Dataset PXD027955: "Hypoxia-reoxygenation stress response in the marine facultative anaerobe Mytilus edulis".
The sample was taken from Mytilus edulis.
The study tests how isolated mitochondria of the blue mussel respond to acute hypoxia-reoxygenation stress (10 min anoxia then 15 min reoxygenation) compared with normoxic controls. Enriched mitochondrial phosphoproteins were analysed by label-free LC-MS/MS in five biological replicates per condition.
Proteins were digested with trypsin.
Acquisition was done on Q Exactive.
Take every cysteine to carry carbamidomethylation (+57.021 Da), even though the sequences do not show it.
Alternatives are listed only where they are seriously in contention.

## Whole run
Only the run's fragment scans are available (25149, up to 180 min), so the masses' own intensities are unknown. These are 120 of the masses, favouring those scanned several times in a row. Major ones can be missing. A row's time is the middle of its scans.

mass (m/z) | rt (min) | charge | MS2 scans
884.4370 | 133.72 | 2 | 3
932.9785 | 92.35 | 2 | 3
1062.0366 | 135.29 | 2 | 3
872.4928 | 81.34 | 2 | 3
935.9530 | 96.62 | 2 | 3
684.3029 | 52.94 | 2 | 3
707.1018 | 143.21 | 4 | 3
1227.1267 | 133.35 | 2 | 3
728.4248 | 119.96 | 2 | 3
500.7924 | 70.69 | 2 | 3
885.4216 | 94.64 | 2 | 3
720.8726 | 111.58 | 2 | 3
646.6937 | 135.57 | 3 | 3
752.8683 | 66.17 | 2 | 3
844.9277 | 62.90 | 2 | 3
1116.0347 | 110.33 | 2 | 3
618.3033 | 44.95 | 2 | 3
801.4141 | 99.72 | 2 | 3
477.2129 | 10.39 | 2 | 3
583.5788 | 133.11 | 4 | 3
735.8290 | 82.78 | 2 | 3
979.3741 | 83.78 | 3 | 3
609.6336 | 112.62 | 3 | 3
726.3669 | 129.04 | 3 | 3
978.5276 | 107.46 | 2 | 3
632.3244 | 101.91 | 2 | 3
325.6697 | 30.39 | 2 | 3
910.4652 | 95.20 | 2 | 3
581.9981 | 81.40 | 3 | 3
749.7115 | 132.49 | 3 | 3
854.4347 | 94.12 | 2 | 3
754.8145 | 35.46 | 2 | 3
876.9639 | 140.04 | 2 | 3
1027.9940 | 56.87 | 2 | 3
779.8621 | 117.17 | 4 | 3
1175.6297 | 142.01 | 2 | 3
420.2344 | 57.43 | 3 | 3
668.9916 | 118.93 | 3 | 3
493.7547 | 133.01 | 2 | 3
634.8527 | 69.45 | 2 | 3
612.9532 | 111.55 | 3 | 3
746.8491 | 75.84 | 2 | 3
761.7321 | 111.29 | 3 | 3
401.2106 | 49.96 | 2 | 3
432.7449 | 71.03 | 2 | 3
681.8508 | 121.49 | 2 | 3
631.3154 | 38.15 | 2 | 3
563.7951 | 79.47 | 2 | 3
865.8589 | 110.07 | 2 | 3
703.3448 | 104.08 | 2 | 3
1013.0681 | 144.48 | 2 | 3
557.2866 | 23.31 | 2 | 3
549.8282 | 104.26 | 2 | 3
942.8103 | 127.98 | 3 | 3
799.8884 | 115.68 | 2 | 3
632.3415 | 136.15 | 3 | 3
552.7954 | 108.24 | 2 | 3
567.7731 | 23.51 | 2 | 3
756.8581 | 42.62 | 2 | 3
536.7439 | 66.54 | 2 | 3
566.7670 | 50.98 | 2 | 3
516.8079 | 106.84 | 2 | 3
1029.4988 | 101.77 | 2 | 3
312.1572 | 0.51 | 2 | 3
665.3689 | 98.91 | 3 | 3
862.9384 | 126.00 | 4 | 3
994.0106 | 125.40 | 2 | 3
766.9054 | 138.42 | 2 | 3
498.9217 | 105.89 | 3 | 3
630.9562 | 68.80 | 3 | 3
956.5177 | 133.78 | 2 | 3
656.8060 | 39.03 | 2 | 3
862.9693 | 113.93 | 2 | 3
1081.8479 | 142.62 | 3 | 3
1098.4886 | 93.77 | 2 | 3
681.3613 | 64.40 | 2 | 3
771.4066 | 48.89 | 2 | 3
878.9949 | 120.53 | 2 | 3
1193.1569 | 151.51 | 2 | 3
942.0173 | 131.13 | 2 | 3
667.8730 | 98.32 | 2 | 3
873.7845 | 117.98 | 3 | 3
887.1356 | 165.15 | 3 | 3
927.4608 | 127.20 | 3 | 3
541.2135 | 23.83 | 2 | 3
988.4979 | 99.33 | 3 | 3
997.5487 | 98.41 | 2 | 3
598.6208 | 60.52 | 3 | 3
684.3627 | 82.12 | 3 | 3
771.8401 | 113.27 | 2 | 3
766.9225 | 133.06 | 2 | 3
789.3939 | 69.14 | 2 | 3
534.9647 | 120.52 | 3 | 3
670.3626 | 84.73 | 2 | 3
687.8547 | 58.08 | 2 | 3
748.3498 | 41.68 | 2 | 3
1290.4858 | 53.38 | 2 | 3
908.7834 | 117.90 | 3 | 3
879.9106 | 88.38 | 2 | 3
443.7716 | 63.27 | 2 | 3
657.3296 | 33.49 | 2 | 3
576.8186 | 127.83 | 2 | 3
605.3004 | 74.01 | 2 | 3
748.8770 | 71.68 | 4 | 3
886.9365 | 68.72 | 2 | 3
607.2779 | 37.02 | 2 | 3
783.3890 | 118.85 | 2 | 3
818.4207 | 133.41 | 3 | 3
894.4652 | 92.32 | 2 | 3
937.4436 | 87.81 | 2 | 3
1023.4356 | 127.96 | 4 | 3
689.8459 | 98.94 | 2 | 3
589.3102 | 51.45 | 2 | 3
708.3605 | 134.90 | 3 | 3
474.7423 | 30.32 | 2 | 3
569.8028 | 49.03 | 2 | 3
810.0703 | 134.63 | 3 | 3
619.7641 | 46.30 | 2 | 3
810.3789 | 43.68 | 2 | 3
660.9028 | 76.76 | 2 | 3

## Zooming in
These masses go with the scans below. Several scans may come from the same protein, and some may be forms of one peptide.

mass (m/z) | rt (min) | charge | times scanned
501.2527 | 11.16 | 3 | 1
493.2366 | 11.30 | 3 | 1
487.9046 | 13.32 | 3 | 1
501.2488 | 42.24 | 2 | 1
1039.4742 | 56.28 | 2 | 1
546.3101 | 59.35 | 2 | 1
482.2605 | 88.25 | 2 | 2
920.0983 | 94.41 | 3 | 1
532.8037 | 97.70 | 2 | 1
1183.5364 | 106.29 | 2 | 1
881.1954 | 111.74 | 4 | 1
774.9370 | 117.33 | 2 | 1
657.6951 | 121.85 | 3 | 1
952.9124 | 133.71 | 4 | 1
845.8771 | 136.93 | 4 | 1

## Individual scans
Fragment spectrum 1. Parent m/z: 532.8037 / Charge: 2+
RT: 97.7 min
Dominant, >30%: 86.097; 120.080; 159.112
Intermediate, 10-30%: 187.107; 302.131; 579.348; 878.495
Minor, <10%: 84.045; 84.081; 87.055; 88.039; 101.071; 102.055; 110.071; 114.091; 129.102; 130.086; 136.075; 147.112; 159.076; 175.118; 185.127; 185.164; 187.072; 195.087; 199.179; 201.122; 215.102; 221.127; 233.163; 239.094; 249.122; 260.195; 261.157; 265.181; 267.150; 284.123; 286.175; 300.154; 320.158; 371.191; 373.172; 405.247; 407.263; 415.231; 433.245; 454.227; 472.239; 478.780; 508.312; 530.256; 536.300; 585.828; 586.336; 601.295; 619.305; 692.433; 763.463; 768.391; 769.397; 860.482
Proposed sequence: SVDALATFIK, 0.99
Source protein: Thioredoxin domain-containing protein (MEDL_37520, A0A8S3T177)
Identified fragments:
147.112	y1 +K
260.195	y2 +I
407.263	y3 +F
508.312	y4 +T
579.348	y5 +A
692.433	y6 +L
763.463	y7 +A
878.495	y8 +D
187.107	b2 +SV
302.131	b3 +D
373.172	b4 +A
129.102	y1-H2O
130.086	y1-NH3
860.482	y8-H2O
284.123	b3-H2O
159.112	a2
159.076	DA-CO internal
185.127	AL internal
187.072	DA internal
215.102	VD internal
221.127	TF-CO internal
233.163	FI-CO internal
249.122	TF internal
261.157	FI internal
286.175	LAT internal
300.154	DAL internal
320.158	ATF internal
371.191	DALA internal
433.245	LATF internal
84.081	imm. K-NH3
86.097	imm. L/I
88.039	imm. D
120.080	imm. F

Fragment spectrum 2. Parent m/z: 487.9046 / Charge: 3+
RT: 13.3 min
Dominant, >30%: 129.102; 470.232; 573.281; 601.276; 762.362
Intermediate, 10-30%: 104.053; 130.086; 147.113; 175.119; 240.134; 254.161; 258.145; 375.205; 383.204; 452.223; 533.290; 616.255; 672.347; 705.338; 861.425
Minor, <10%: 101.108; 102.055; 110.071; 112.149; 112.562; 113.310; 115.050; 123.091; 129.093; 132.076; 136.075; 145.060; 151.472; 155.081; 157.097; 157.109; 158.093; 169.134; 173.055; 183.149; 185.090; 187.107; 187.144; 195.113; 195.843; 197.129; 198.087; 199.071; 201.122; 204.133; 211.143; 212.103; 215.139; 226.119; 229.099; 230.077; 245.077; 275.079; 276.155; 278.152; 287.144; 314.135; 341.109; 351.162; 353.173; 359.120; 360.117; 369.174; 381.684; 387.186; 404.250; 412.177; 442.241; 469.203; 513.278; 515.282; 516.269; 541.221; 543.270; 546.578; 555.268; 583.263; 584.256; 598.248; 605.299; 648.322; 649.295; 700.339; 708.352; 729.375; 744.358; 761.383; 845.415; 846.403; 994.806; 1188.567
Proposed sequence: RPESMVGGDEKEK, 0.99
Source protein: SEPT2 (MEDL_3135, A0A8S3PX86)
Identified fragments:
147.113	y1 +K
276.155	y2 +E
404.250	y3 +K
533.290	y4 +E
648.322	y5 +D
705.338	y6 +G
353.173	y6(2+)
762.362	y7 +G
381.684	y7(2+)
861.425	y8 +V
254.161	b2 +RP
383.204	b3 +E
470.232	b4 +S
601.276	b5 +M
700.339	b6 +V
129.102	y1-H2O
130.086	y1-NH3
258.145	y2-H2O
515.282	y4-H2O
516.269	y4-NH3
744.358	y7-H2O
452.223	b4-H2O
583.263	b5-H2O
584.256	b5-NH3
649.295	b12-H2O(2+)
442.241	a4
573.281	a5
672.347	a6
115.050	GG internal
145.060	GD-CO internal
157.097	VG internal
173.055	GD internal
230.077	GGD internal
245.077	DE internal
314.135	PES internal
359.120	GGDE internal
369.174	EKE-H2O internal
387.186	EKE internal
101.108	imm. K
102.055	imm. E
104.053	imm. M

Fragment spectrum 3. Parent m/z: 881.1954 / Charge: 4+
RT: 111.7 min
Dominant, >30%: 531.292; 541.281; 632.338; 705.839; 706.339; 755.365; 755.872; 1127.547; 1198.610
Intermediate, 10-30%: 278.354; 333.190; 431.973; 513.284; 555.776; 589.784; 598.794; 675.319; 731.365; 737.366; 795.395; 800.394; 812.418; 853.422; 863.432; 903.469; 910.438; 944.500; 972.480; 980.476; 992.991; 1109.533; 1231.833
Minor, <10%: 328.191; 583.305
Proposed sequence: ADFANRPSIHSVDVLTEGGKDIAFANYTPTWK as its M+1 isotope, 0.90
Source protein: Steroid 21-hydroxylase (MEDL_43517, A0A8S3THV2)
Identified fragments:
333.190	y2 +WK
531.292	y4 +PT
632.338	y5 +T
795.395	y6 +Y
980.476	y8 +AN
1127.547	y9 +F
1198.610	y10 +A
675.319	b6
972.480	b9 +PSI
1109.533	b10 +H
598.794	b11(2+) +S
705.839	b13(2+) +VD
755.365	b14(2+) +V
737.366	b21(3+)
513.284	y4-H2O
555.776	y9-NH3(2+)
589.784	b11-H2O(2+)
853.422	b16-H2O(2+)
706.339	b13(2+) M+1
755.872	b14(2+) M+1

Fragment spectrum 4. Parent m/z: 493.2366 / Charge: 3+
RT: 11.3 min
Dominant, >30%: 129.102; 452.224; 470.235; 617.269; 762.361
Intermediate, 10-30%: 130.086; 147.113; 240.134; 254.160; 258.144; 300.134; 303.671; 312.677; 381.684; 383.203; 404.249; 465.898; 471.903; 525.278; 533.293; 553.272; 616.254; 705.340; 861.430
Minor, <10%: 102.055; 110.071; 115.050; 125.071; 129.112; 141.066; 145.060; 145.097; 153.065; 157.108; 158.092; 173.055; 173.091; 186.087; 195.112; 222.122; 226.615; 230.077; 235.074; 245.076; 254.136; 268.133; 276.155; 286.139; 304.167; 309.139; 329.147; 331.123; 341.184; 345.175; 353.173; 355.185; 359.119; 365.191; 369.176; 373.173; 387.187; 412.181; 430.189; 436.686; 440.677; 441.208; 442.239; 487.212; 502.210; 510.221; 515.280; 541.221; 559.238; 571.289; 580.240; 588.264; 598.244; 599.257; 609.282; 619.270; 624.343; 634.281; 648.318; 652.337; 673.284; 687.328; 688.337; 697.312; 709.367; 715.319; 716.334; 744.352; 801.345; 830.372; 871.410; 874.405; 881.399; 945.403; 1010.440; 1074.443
Against scan 2, this peptide measures about 16.00 Da heavier. Recurring here: scan 2's y3, y4, y5, y6, y6(2+), y7, y7(2+) and y8. Shifted by that mass: scan 2's b5 to 617.269, b6 to 716.334.
Proposed sequence: RPESM(+15.99)VGGDEKEK, 0.99
Source protein: SEPT2 (MEDL_3135, A0A8S3PX86)
Identified fragments:
147.113	y1 +K
276.155	y2 +E
404.249	y3 +K
533.293	y4 +E
648.318	y5 +D
705.340	y6 +G
353.173	y6(2+)
762.361	y7 +G
381.684	y7(2+)
861.430	y8 +V
254.160	b2 +RP
383.203	b3 +E
470.235	b4 +S
617.269	b5 +M(+15.99)
309.139	b5(2+)
716.334	b6 +V
387.187	b7(2+) +G
945.403	b9 +GD
1074.443	b10 +E
129.102	y1-H2O
130.086	y1-NH3
258.144	y2-H2O
515.280	y4-H2O
687.328	y6-H2O
744.352	y7-H2O
373.173	y7-NH3(2+)
365.191	b3-H2O
452.224	b4-H2O
226.615	b4-H2O(2+)
553.272	b5-CH4SO
599.257	b5-H2O
300.134	b5-H2O(2+)
652.337	b6-CH4SO
129.112	a1
442.239	a4
471.903	prec-CH4SO(3+)
115.050	GG internal
145.060	GD-CO internal
173.055	GD internal
230.077	GGD internal
235.074	SM(+15.99) internal
245.076	DE internal
329.147	VGGD internal
359.119	GGDE internal
430.189	GDEK internal
502.210	DEKE internal
102.055	imm. E

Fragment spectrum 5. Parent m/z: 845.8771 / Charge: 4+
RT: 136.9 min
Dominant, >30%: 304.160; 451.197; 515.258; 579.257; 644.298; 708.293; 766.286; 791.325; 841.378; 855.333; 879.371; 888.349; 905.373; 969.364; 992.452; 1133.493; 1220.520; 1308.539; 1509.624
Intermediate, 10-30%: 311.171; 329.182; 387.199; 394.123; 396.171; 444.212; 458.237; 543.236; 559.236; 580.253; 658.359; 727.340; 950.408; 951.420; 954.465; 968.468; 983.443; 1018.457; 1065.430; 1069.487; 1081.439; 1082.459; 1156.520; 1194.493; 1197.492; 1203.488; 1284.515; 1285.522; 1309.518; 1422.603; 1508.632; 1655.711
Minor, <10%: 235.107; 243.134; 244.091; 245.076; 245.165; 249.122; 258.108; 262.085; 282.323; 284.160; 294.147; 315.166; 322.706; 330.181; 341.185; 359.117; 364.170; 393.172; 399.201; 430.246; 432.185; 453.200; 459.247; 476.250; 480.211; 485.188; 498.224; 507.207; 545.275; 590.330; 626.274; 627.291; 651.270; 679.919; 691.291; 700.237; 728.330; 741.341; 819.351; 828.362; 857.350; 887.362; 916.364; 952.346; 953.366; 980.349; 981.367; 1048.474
Proposed sequence: GLGTFSLNEDALKDEYDDLSDLNM(+15.99)EQM(+15.99)ER, 0.90
Source protein: PGRMC1_2 (MEDL_12809, A0A8S3QME0)
Identified fragments:
304.160	y2 +ER
451.197	y3 +M(+15.99)
579.257	y4 +Q
708.293	y5 +E
855.333	y6 +M(+15.99)
969.364	y7 +N
485.188	y7(2+)
1082.459	y8 +L
1197.492	y9 +D
1284.515	y10 +S
329.182	b4
476.250	b5 +F
992.452	b18(2+)
387.199	y3-CH4SO
515.258	y4-CH4SO
644.298	y5-CH4SO
905.373	y7-CH4SO
952.346	y7-NH3
1018.457	y8-CH4SO
1065.430	y8-NH3
1133.493	y9-CH4SO
1220.520	y10-CH4SO
311.171	b4-H2O
458.237	b5-H2O
545.275	b6-H2O
658.359	b7-H2O
983.443	b18-H2O(2+)
841.378	prec-H2O(4+)
315.166	SLN internal
359.117	NED internal
394.123	YDD internal
507.207	YDDL internal
1285.522	y10 M+1

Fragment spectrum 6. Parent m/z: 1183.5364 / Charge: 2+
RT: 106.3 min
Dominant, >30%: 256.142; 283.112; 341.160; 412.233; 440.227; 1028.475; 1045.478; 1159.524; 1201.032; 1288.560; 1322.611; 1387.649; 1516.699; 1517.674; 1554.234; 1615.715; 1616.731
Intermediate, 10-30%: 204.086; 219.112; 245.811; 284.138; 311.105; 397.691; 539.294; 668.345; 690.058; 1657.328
Proposed sequence: M(+15.99)YPWGVVEVENPEHCDFIK as its M+1 isotope, 0.90
Source protein: SEPT2 (MEDL_3135, A0A8S3PX86)
Identified fragments:
1045.478	y8
1159.524	y9 +N
1288.560	y10 +E
1387.649	y11 +V
1516.699	y12 +E
1615.715	y13 +V
311.105	b2 +M(+15.99)Y
283.112	a2
341.160	PWG internal
440.227	PWGV internal
539.294	PWGVV internal
668.345	PWGVVE internal
1616.731	y13 M+1

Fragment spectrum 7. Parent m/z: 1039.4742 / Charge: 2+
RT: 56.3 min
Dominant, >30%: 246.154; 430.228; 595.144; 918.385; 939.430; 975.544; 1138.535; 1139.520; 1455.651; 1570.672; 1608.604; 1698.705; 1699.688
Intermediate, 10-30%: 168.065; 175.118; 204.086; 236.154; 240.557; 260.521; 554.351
Proposed sequence: KLHENSDDGSEFTLEEAR as its M+1 isotope, 0.90
Source protein: SLC4A11 (MEDL_31981, A0A8S3SD04)
Identified fragments:
175.118	y1 +R
246.154	y2 +A
1138.535	y10
1698.705	y15
918.385	y16(2+) +H

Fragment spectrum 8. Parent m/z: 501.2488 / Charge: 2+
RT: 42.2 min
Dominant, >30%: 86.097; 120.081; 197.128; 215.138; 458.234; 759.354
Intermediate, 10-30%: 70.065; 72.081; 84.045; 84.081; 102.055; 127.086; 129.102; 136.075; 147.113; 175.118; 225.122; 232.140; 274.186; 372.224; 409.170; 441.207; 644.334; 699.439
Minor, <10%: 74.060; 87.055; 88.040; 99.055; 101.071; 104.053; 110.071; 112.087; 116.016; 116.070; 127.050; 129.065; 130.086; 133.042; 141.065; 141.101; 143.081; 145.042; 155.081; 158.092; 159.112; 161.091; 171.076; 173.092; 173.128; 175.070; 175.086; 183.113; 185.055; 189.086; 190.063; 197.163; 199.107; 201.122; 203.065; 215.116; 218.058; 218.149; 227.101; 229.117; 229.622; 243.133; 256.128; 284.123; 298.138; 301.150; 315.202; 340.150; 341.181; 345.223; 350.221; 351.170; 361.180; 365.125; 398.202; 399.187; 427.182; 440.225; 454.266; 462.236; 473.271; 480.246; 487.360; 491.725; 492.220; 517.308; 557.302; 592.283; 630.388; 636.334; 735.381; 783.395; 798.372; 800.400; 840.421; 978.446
Proposed sequence: ELDSVPEGR, 0.99
Source protein: HIG1 domain-containing protein (MEDL_9820, A0A8S3QF66)
Identified fragments:
175.118	y1 +R
232.140	y2 +G
361.180	y3 +E
458.234	y4 +P
229.622	y4(2+)
557.302	y5 +V
644.334	y6 +S
759.354	y7 +D
243.133	b2 +EL
158.092	y1-NH3
440.225	y4-H2O
441.207	y4-NH3
225.122	b2-H2O
340.150	b3-H2O
427.182	b4-H2O
102.055	a1
215.138	a2
175.070	DS-CO internal
185.055	DS-H2O internal
197.128	VP internal
199.107	PE-CO internal
201.122	LD-CO internal
203.065	DS internal
227.101	PE internal
229.117	LD internal
284.123	PEG internal
399.187	DSVP internal
70.065	imm. P
72.081	imm. V
84.045	imm. E-H2O
86.097	imm. L/I
88.040	imm. D
112.087	imm. R-NH3

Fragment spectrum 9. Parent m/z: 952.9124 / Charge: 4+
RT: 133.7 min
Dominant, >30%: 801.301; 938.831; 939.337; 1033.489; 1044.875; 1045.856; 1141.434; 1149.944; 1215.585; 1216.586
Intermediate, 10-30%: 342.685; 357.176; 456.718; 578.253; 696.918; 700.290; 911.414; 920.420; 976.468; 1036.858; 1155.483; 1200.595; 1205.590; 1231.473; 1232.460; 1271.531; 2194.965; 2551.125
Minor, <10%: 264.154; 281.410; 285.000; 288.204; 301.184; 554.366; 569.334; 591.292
Proposed sequence: VLDQIDEYGISIYPLPDCDSDEDEDYREQCR as its M+1 isotope, 0.90
Source protein: SEPT2 (MEDL_3135, A0A8S3PX86)
Identified fragments:
911.414	y6
1155.483	y8 +ED
578.253	y8(2+)
700.290	y10(2+) +ED
801.301	y12(2+) +SD
938.831	y14(2+) +CD
1044.875	y16(2+) +PD
696.918	y16(3+)
1149.944	y18(2+) +PL
1231.473	y19(2+) +Y
569.334	b5
976.468	b8 +DEY
1033.489	b9 +G
1141.434	y18-NH3(2+)
1215.585	b11-H2O
1216.586	b11-NH3
357.176	LDQ internal
939.337	y14(2+) M+1

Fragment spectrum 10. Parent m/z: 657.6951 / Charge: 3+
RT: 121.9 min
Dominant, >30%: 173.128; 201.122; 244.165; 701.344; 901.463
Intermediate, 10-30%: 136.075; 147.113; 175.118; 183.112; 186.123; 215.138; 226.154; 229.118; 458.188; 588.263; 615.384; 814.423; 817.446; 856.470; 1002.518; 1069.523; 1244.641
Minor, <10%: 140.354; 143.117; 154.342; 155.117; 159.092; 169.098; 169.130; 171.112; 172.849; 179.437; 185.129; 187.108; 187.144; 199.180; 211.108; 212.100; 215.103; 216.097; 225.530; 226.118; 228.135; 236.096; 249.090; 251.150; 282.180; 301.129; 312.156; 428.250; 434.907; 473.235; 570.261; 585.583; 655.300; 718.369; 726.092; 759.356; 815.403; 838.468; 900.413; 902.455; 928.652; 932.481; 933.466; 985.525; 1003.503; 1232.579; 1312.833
Proposed sequence: VTVELGKEITSLLDNDPK, 0.99
Source protein: PARP9 (MEDL_4745, A0A8S3PZ66)
Identified fragments:
147.113	y1 +K
244.165	y2 +P
473.235	y4 +ND
588.263	y5 +D
701.344	y6 +L
814.423	y7 +L
901.463	y8 +S
1002.518	y9 +T
1244.641	y11 +EI
201.122	b2 +VT
856.470	b8
226.154	y2-H2O
183.112	b2-H2O
282.180	b3-H2O
838.468	b8-H2O
173.128	a2
143.117	LG-CO internal
171.112	LG internal
186.123	GK internal
187.144	IT-CO internal
211.108	VE-H2O internal
215.138	IT internal
229.118	VE internal
428.250	ELGK internal
458.188	LDND internal

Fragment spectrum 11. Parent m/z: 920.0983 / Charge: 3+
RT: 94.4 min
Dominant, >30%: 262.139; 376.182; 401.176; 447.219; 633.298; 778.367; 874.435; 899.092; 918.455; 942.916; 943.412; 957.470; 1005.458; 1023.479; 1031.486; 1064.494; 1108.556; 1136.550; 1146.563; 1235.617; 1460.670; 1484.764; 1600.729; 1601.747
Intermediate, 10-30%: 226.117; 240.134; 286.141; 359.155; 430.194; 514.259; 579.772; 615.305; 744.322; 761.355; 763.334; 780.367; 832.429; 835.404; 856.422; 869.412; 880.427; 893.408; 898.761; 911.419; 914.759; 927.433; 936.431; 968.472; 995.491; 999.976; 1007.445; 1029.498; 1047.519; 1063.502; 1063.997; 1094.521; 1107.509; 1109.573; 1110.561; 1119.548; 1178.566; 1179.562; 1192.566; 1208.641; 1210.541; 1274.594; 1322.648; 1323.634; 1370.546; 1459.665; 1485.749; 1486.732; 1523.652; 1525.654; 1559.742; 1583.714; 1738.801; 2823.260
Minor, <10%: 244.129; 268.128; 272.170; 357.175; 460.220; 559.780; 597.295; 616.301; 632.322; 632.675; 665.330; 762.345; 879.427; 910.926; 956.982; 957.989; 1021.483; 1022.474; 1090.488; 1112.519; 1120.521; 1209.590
Proposed sequence: REDLTYTGSLVSYDHM(+15.99)IQWANDK, 0.99
Source protein: Thioredoxin domain-containing protein (MEDL_37520, A0A8S3T177)
Identified fragments:
262.139	y2 +DK
376.182	y3 +N
447.219	y4 +A
633.298	y5 +W
761.355	y6 +Q
874.435	y7 +I
1021.483	y8 +M(+15.99)
579.772	y9(2+) +H
1523.652	y12 +SYD
762.345	y12(2+)
1179.562	y20(2+)
401.176	b3 +RED
514.259	b4 +L
615.305	b5 +T
778.367	b6 +Y
879.427	b7 +T
936.431	b8 +G
1023.479	b9 +S
1136.550	b10 +L
1235.617	b11 +V
1322.648	b12 +S
1485.749	b13 +Y
1600.729	b14 +D
869.412	b15(2+) +H
942.916	b16(2+) +M(+15.99)
1063.502	b18(2+) +IQ
244.129	y2-H2O
359.155	y3-NH3
430.194	y4-NH3
744.322	y6-NH3
856.422	y7-H2O
957.470	y8-CH4SO
1459.665	y12-CH4SO
1063.997	y18-NH3(2+)
597.295	b5-H2O
460.220	b8-NH3(2+)
1005.458	b9-H2O
1119.548	b10-NH3
559.780	b10-H2O(2+)
1583.714	b14-NH3
1108.556	a10
898.761	prec-CH4SO(3+)
899.092	prec-CH4SO(3+) M+1
943.412	b16(2+) M+1
1064.494	y18-NH3(2+) M+1

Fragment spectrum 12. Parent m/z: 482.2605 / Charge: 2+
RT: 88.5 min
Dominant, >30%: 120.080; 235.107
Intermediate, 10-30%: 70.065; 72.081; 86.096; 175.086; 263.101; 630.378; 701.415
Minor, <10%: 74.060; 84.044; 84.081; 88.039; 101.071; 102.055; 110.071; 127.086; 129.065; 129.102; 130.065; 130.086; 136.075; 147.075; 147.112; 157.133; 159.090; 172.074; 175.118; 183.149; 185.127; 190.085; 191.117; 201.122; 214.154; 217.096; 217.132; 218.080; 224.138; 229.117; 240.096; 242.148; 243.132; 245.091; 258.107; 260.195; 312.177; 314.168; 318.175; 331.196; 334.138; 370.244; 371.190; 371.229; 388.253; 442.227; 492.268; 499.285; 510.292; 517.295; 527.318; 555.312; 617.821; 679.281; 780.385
Proposed sequence: DFALEQLK, 0.99
Source protein: PGRMC1_2 (MEDL_12809, A0A8S3QME0)
Identified fragments:
147.112	y1 +K
260.195	y2 +L
388.253	y3 +Q
517.295	y4 +E
630.378	y5 +L
701.415	y6 +A
263.101	b2 +DF
334.138	b3 +A
129.102	y1-H2O
130.086	y1-NH3
370.244	y3-H2O
371.229	y3-NH3
499.285	y4-H2O
245.091	b2-H2O
88.039	a1
235.107	a2
157.133	AL-CO internal
185.127	AL internal
214.154	QL-CO internal
240.096	EQ-H2O internal
242.148	QL internal
243.132	LE internal
258.107	EQ internal
314.168	ALE internal
371.190	LEQ internal
442.227	ALEQ internal
84.044	imm. E-H2O
84.081	imm. K-NH3
86.096	imm. L/I
101.071	imm. Q
102.055	imm. E
120.080	imm. F

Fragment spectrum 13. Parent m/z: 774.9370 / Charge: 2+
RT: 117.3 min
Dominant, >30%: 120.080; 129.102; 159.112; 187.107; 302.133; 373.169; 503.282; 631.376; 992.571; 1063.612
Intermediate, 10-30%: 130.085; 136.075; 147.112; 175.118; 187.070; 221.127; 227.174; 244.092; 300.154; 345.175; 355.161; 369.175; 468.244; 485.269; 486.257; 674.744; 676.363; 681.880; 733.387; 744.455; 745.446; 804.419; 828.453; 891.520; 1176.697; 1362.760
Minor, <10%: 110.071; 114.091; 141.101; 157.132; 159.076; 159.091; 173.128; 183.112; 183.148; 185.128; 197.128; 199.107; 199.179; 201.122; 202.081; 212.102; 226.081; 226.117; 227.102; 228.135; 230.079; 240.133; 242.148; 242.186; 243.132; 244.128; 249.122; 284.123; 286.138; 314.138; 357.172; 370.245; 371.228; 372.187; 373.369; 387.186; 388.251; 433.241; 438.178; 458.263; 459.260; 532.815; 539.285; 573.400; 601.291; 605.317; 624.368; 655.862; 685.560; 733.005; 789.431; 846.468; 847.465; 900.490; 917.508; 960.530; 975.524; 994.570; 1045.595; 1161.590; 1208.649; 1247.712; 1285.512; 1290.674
Compared with scan 1, the neutral mass is about 484.27 Da heavier. The peaks in common include scan 1's b2, b3, b4 and y1. Moved by the same mass: scan 1's y2 to 744.455 (y6 here), y3 to 891.520 (y7 here), y4 to 992.571 (y8 here), y5 to 1063.612 (y9 here), y6 to 1176.697 (y10 here).
Proposed sequence: SVDALATFIKDQIK, 0.99
Source protein: Thioredoxin domain-containing protein (MEDL_37520, A0A8S3T177)
Identified fragments:
147.112	y1 +K
388.251	y3 +QI
503.282	y4 +D
631.376	y5 +K
744.455	y6 +I
891.520	y7 +F
992.571	y8 +T
1063.612	y9 +A
1176.697	y10 +L
1247.712	y11 +A
624.368	y11(2+)
1362.760	y12 +D
681.880	y12(2+)
187.107	b2 +SV
302.133	b3 +D
373.169	b4 +A
486.257	b5 +L
1161.590	b11
129.102	y1-H2O
130.085	y1-NH3
242.186	y2-H2O
370.245	y3-H2O
371.228	y3-NH3
485.269	y4-H2O
1045.595	y9-H2O
284.123	b3-H2O
355.161	b4-H2O
468.244	b5-H2O
539.285	b6-H2O
900.490	b9-H2O
159.112	a2
345.175	a4
157.132	AL-CO internal
159.076	DA-CO internal
185.128	AL internal
187.070	DA internal
221.127	TF-CO internal
242.148	QI internal
244.092	DQ internal
244.128	KD internal
249.122	TF internal
286.138	VDA internal
300.154	DAL internal
357.172	DQI internal
372.187	KDQ internal
433.241	LATF internal
120.080	imm. F

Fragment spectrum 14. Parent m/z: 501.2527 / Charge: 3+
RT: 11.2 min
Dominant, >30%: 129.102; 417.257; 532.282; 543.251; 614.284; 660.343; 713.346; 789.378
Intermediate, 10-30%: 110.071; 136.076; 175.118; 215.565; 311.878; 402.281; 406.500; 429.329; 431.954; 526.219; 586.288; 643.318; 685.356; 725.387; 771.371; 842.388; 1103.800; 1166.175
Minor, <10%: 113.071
Proposed sequence: QREEAVEQDKNR, 0.90
Source protein: SEPT2 (MEDL_3135, A0A8S3PX86)
Identified fragments:
175.118	y1 +R
417.257	y3 +KN
532.282	y4 +D
660.343	y5 +Q
789.378	y6 +E
543.251	b4
614.284	b5 +A
713.346	b6 +V
842.388	b7 +E
643.318	y5-NH3
771.371	y6-H2O
526.219	b4-NH3
685.356	a6

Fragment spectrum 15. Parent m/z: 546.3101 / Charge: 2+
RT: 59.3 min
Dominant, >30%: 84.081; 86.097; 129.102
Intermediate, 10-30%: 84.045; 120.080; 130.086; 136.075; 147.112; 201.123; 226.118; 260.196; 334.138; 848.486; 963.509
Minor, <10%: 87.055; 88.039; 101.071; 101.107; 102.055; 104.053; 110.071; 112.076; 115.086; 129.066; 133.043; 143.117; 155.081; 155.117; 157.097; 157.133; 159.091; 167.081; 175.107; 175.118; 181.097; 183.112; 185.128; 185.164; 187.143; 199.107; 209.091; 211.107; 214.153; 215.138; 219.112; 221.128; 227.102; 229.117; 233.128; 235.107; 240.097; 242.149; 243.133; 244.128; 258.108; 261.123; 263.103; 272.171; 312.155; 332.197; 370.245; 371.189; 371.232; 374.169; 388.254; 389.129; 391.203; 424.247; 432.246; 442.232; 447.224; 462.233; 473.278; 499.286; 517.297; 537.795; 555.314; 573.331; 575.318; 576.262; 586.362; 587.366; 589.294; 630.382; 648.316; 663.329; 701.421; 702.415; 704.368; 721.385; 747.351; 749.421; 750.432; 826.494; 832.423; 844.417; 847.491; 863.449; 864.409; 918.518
Compared with scan 12, the neutral mass is about 128.10 Da heavier. Recurring here: that scan's y1, y2, y3, y4, y5 and y6. Moved by the same mass: that scan's b3 to 462.233 (b4 here).
Proposed sequence: KDFALEQLK, 0.99
Source protein: PGRMC1_2 (MEDL_12809, A0A8S3QME0)
Identified fragments:
147.112	y1 +K
260.196	y2 +L
388.254	y3 +Q
517.297	y4 +E
630.382	y5 +L
701.421	y6 +A
848.486	y7 +F
963.509	y8 +D
244.128	b2 +KD
462.233	b4 +FA
575.318	b5 +L
704.368	b6 +E
832.423	b7 +Q
129.102	y1-H2O
130.086	y1-NH3
370.245	y3-H2O
371.232	y3-NH3
499.286	y4-H2O
226.118	b2-H2O
227.102	b2-NH3
374.169	b3-NH3
101.107	a1
537.795	prec-NH3(2+)
332.197	FAL internal
334.138	DFA internal
371.189	LEQ internal
442.232	ALEQ internal
447.224	DFAL internal
84.045	imm. E-H2O
84.081	imm. K-NH3
86.097	imm. L/I
88.039	imm. D
101.071	imm. Q
102.055	imm. E
120.080	imm. F

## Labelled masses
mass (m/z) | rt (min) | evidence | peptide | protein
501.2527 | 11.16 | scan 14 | QREEAVEQDKNR | SEPT2 (A0A8S3PX86)
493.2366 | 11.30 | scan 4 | RPESM(+15.99)VGGDEKEK | SEPT2 (A0A8S3PX86)
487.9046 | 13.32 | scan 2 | RPESMVGGDEKEK | SEPT2 (A0A8S3PX86)
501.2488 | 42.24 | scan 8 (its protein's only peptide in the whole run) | ELDSVPEGR | HIG1 domain-containing protein (A0A8S3QF66) (rests on one peptide)
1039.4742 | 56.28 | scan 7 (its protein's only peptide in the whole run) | KLHENSDDGSEFTLEEAR as its M+1 isotope | SLC4A11 (A0A8S3SD04) (rests on one peptide)
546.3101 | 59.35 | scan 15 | KDFALEQLK | PGRMC1_2 (A0A8S3QME0)
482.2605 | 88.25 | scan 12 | DFALEQLK | PGRMC1_2 (A0A8S3QME0)
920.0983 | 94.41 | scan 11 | REDLTYTGSLVSYDHM(+15.99)IQWANDK | Thioredoxin domain-containing protein (A0A8S3T177)
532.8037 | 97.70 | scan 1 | SVDALATFIK | Thioredoxin domain-containing protein (A0A8S3T177)
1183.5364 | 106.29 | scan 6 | M(+15.99)YPWGVVEVENPEHCDFIK as its M+1 isotope | SEPT2 (A0A8S3PX86)
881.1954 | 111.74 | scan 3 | ADFANRPSIHSVDVLTEGGKDIAFANYTPTWK as its M+1 isotope | Steroid 21-hydroxylase (A0A8S3THV2)
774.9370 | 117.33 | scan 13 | SVDALATFIKDQIK | Thioredoxin domain-containing protein (A0A8S3T177)
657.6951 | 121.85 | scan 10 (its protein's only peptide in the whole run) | VTVELGKEITSLLDNDPK | PARP9 (A0A8S3PZ66) (rests on one peptide)
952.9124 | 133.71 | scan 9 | VLDQIDEYGISIYPLPDCDSDEDEDYREQCR as its M+1 isotope | SEPT2 (A0A8S3PX86)
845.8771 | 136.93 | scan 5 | GLGTFSLNEDALKDEYDDLSDLNM(+15.99)EQM(+15.99)ER | PGRMC1_2 (A0A8S3QME0)

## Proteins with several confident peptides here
- Scans 1, 11 and 13: 3 peptides of Thioredoxin domain-containing protein (MEDL_37520, A0A8S3T177). These scans cover residues 127-140 and 237-259 of its 447 residues.
- Scans 2, 4, 6, 9 and 14: 4 peptides of SEPT2 (MEDL_3135, A0A8S3PX86). These scans cover residues 458-488, 516-534 and 543-567 of its 684 residues.
- Scans 5, 12 and 15: 3 peptides of PGRMC1_2 (MEDL_12809, A0A8S3QME0). These scans cover residues 64-72 and 118-146 of its 193 residues.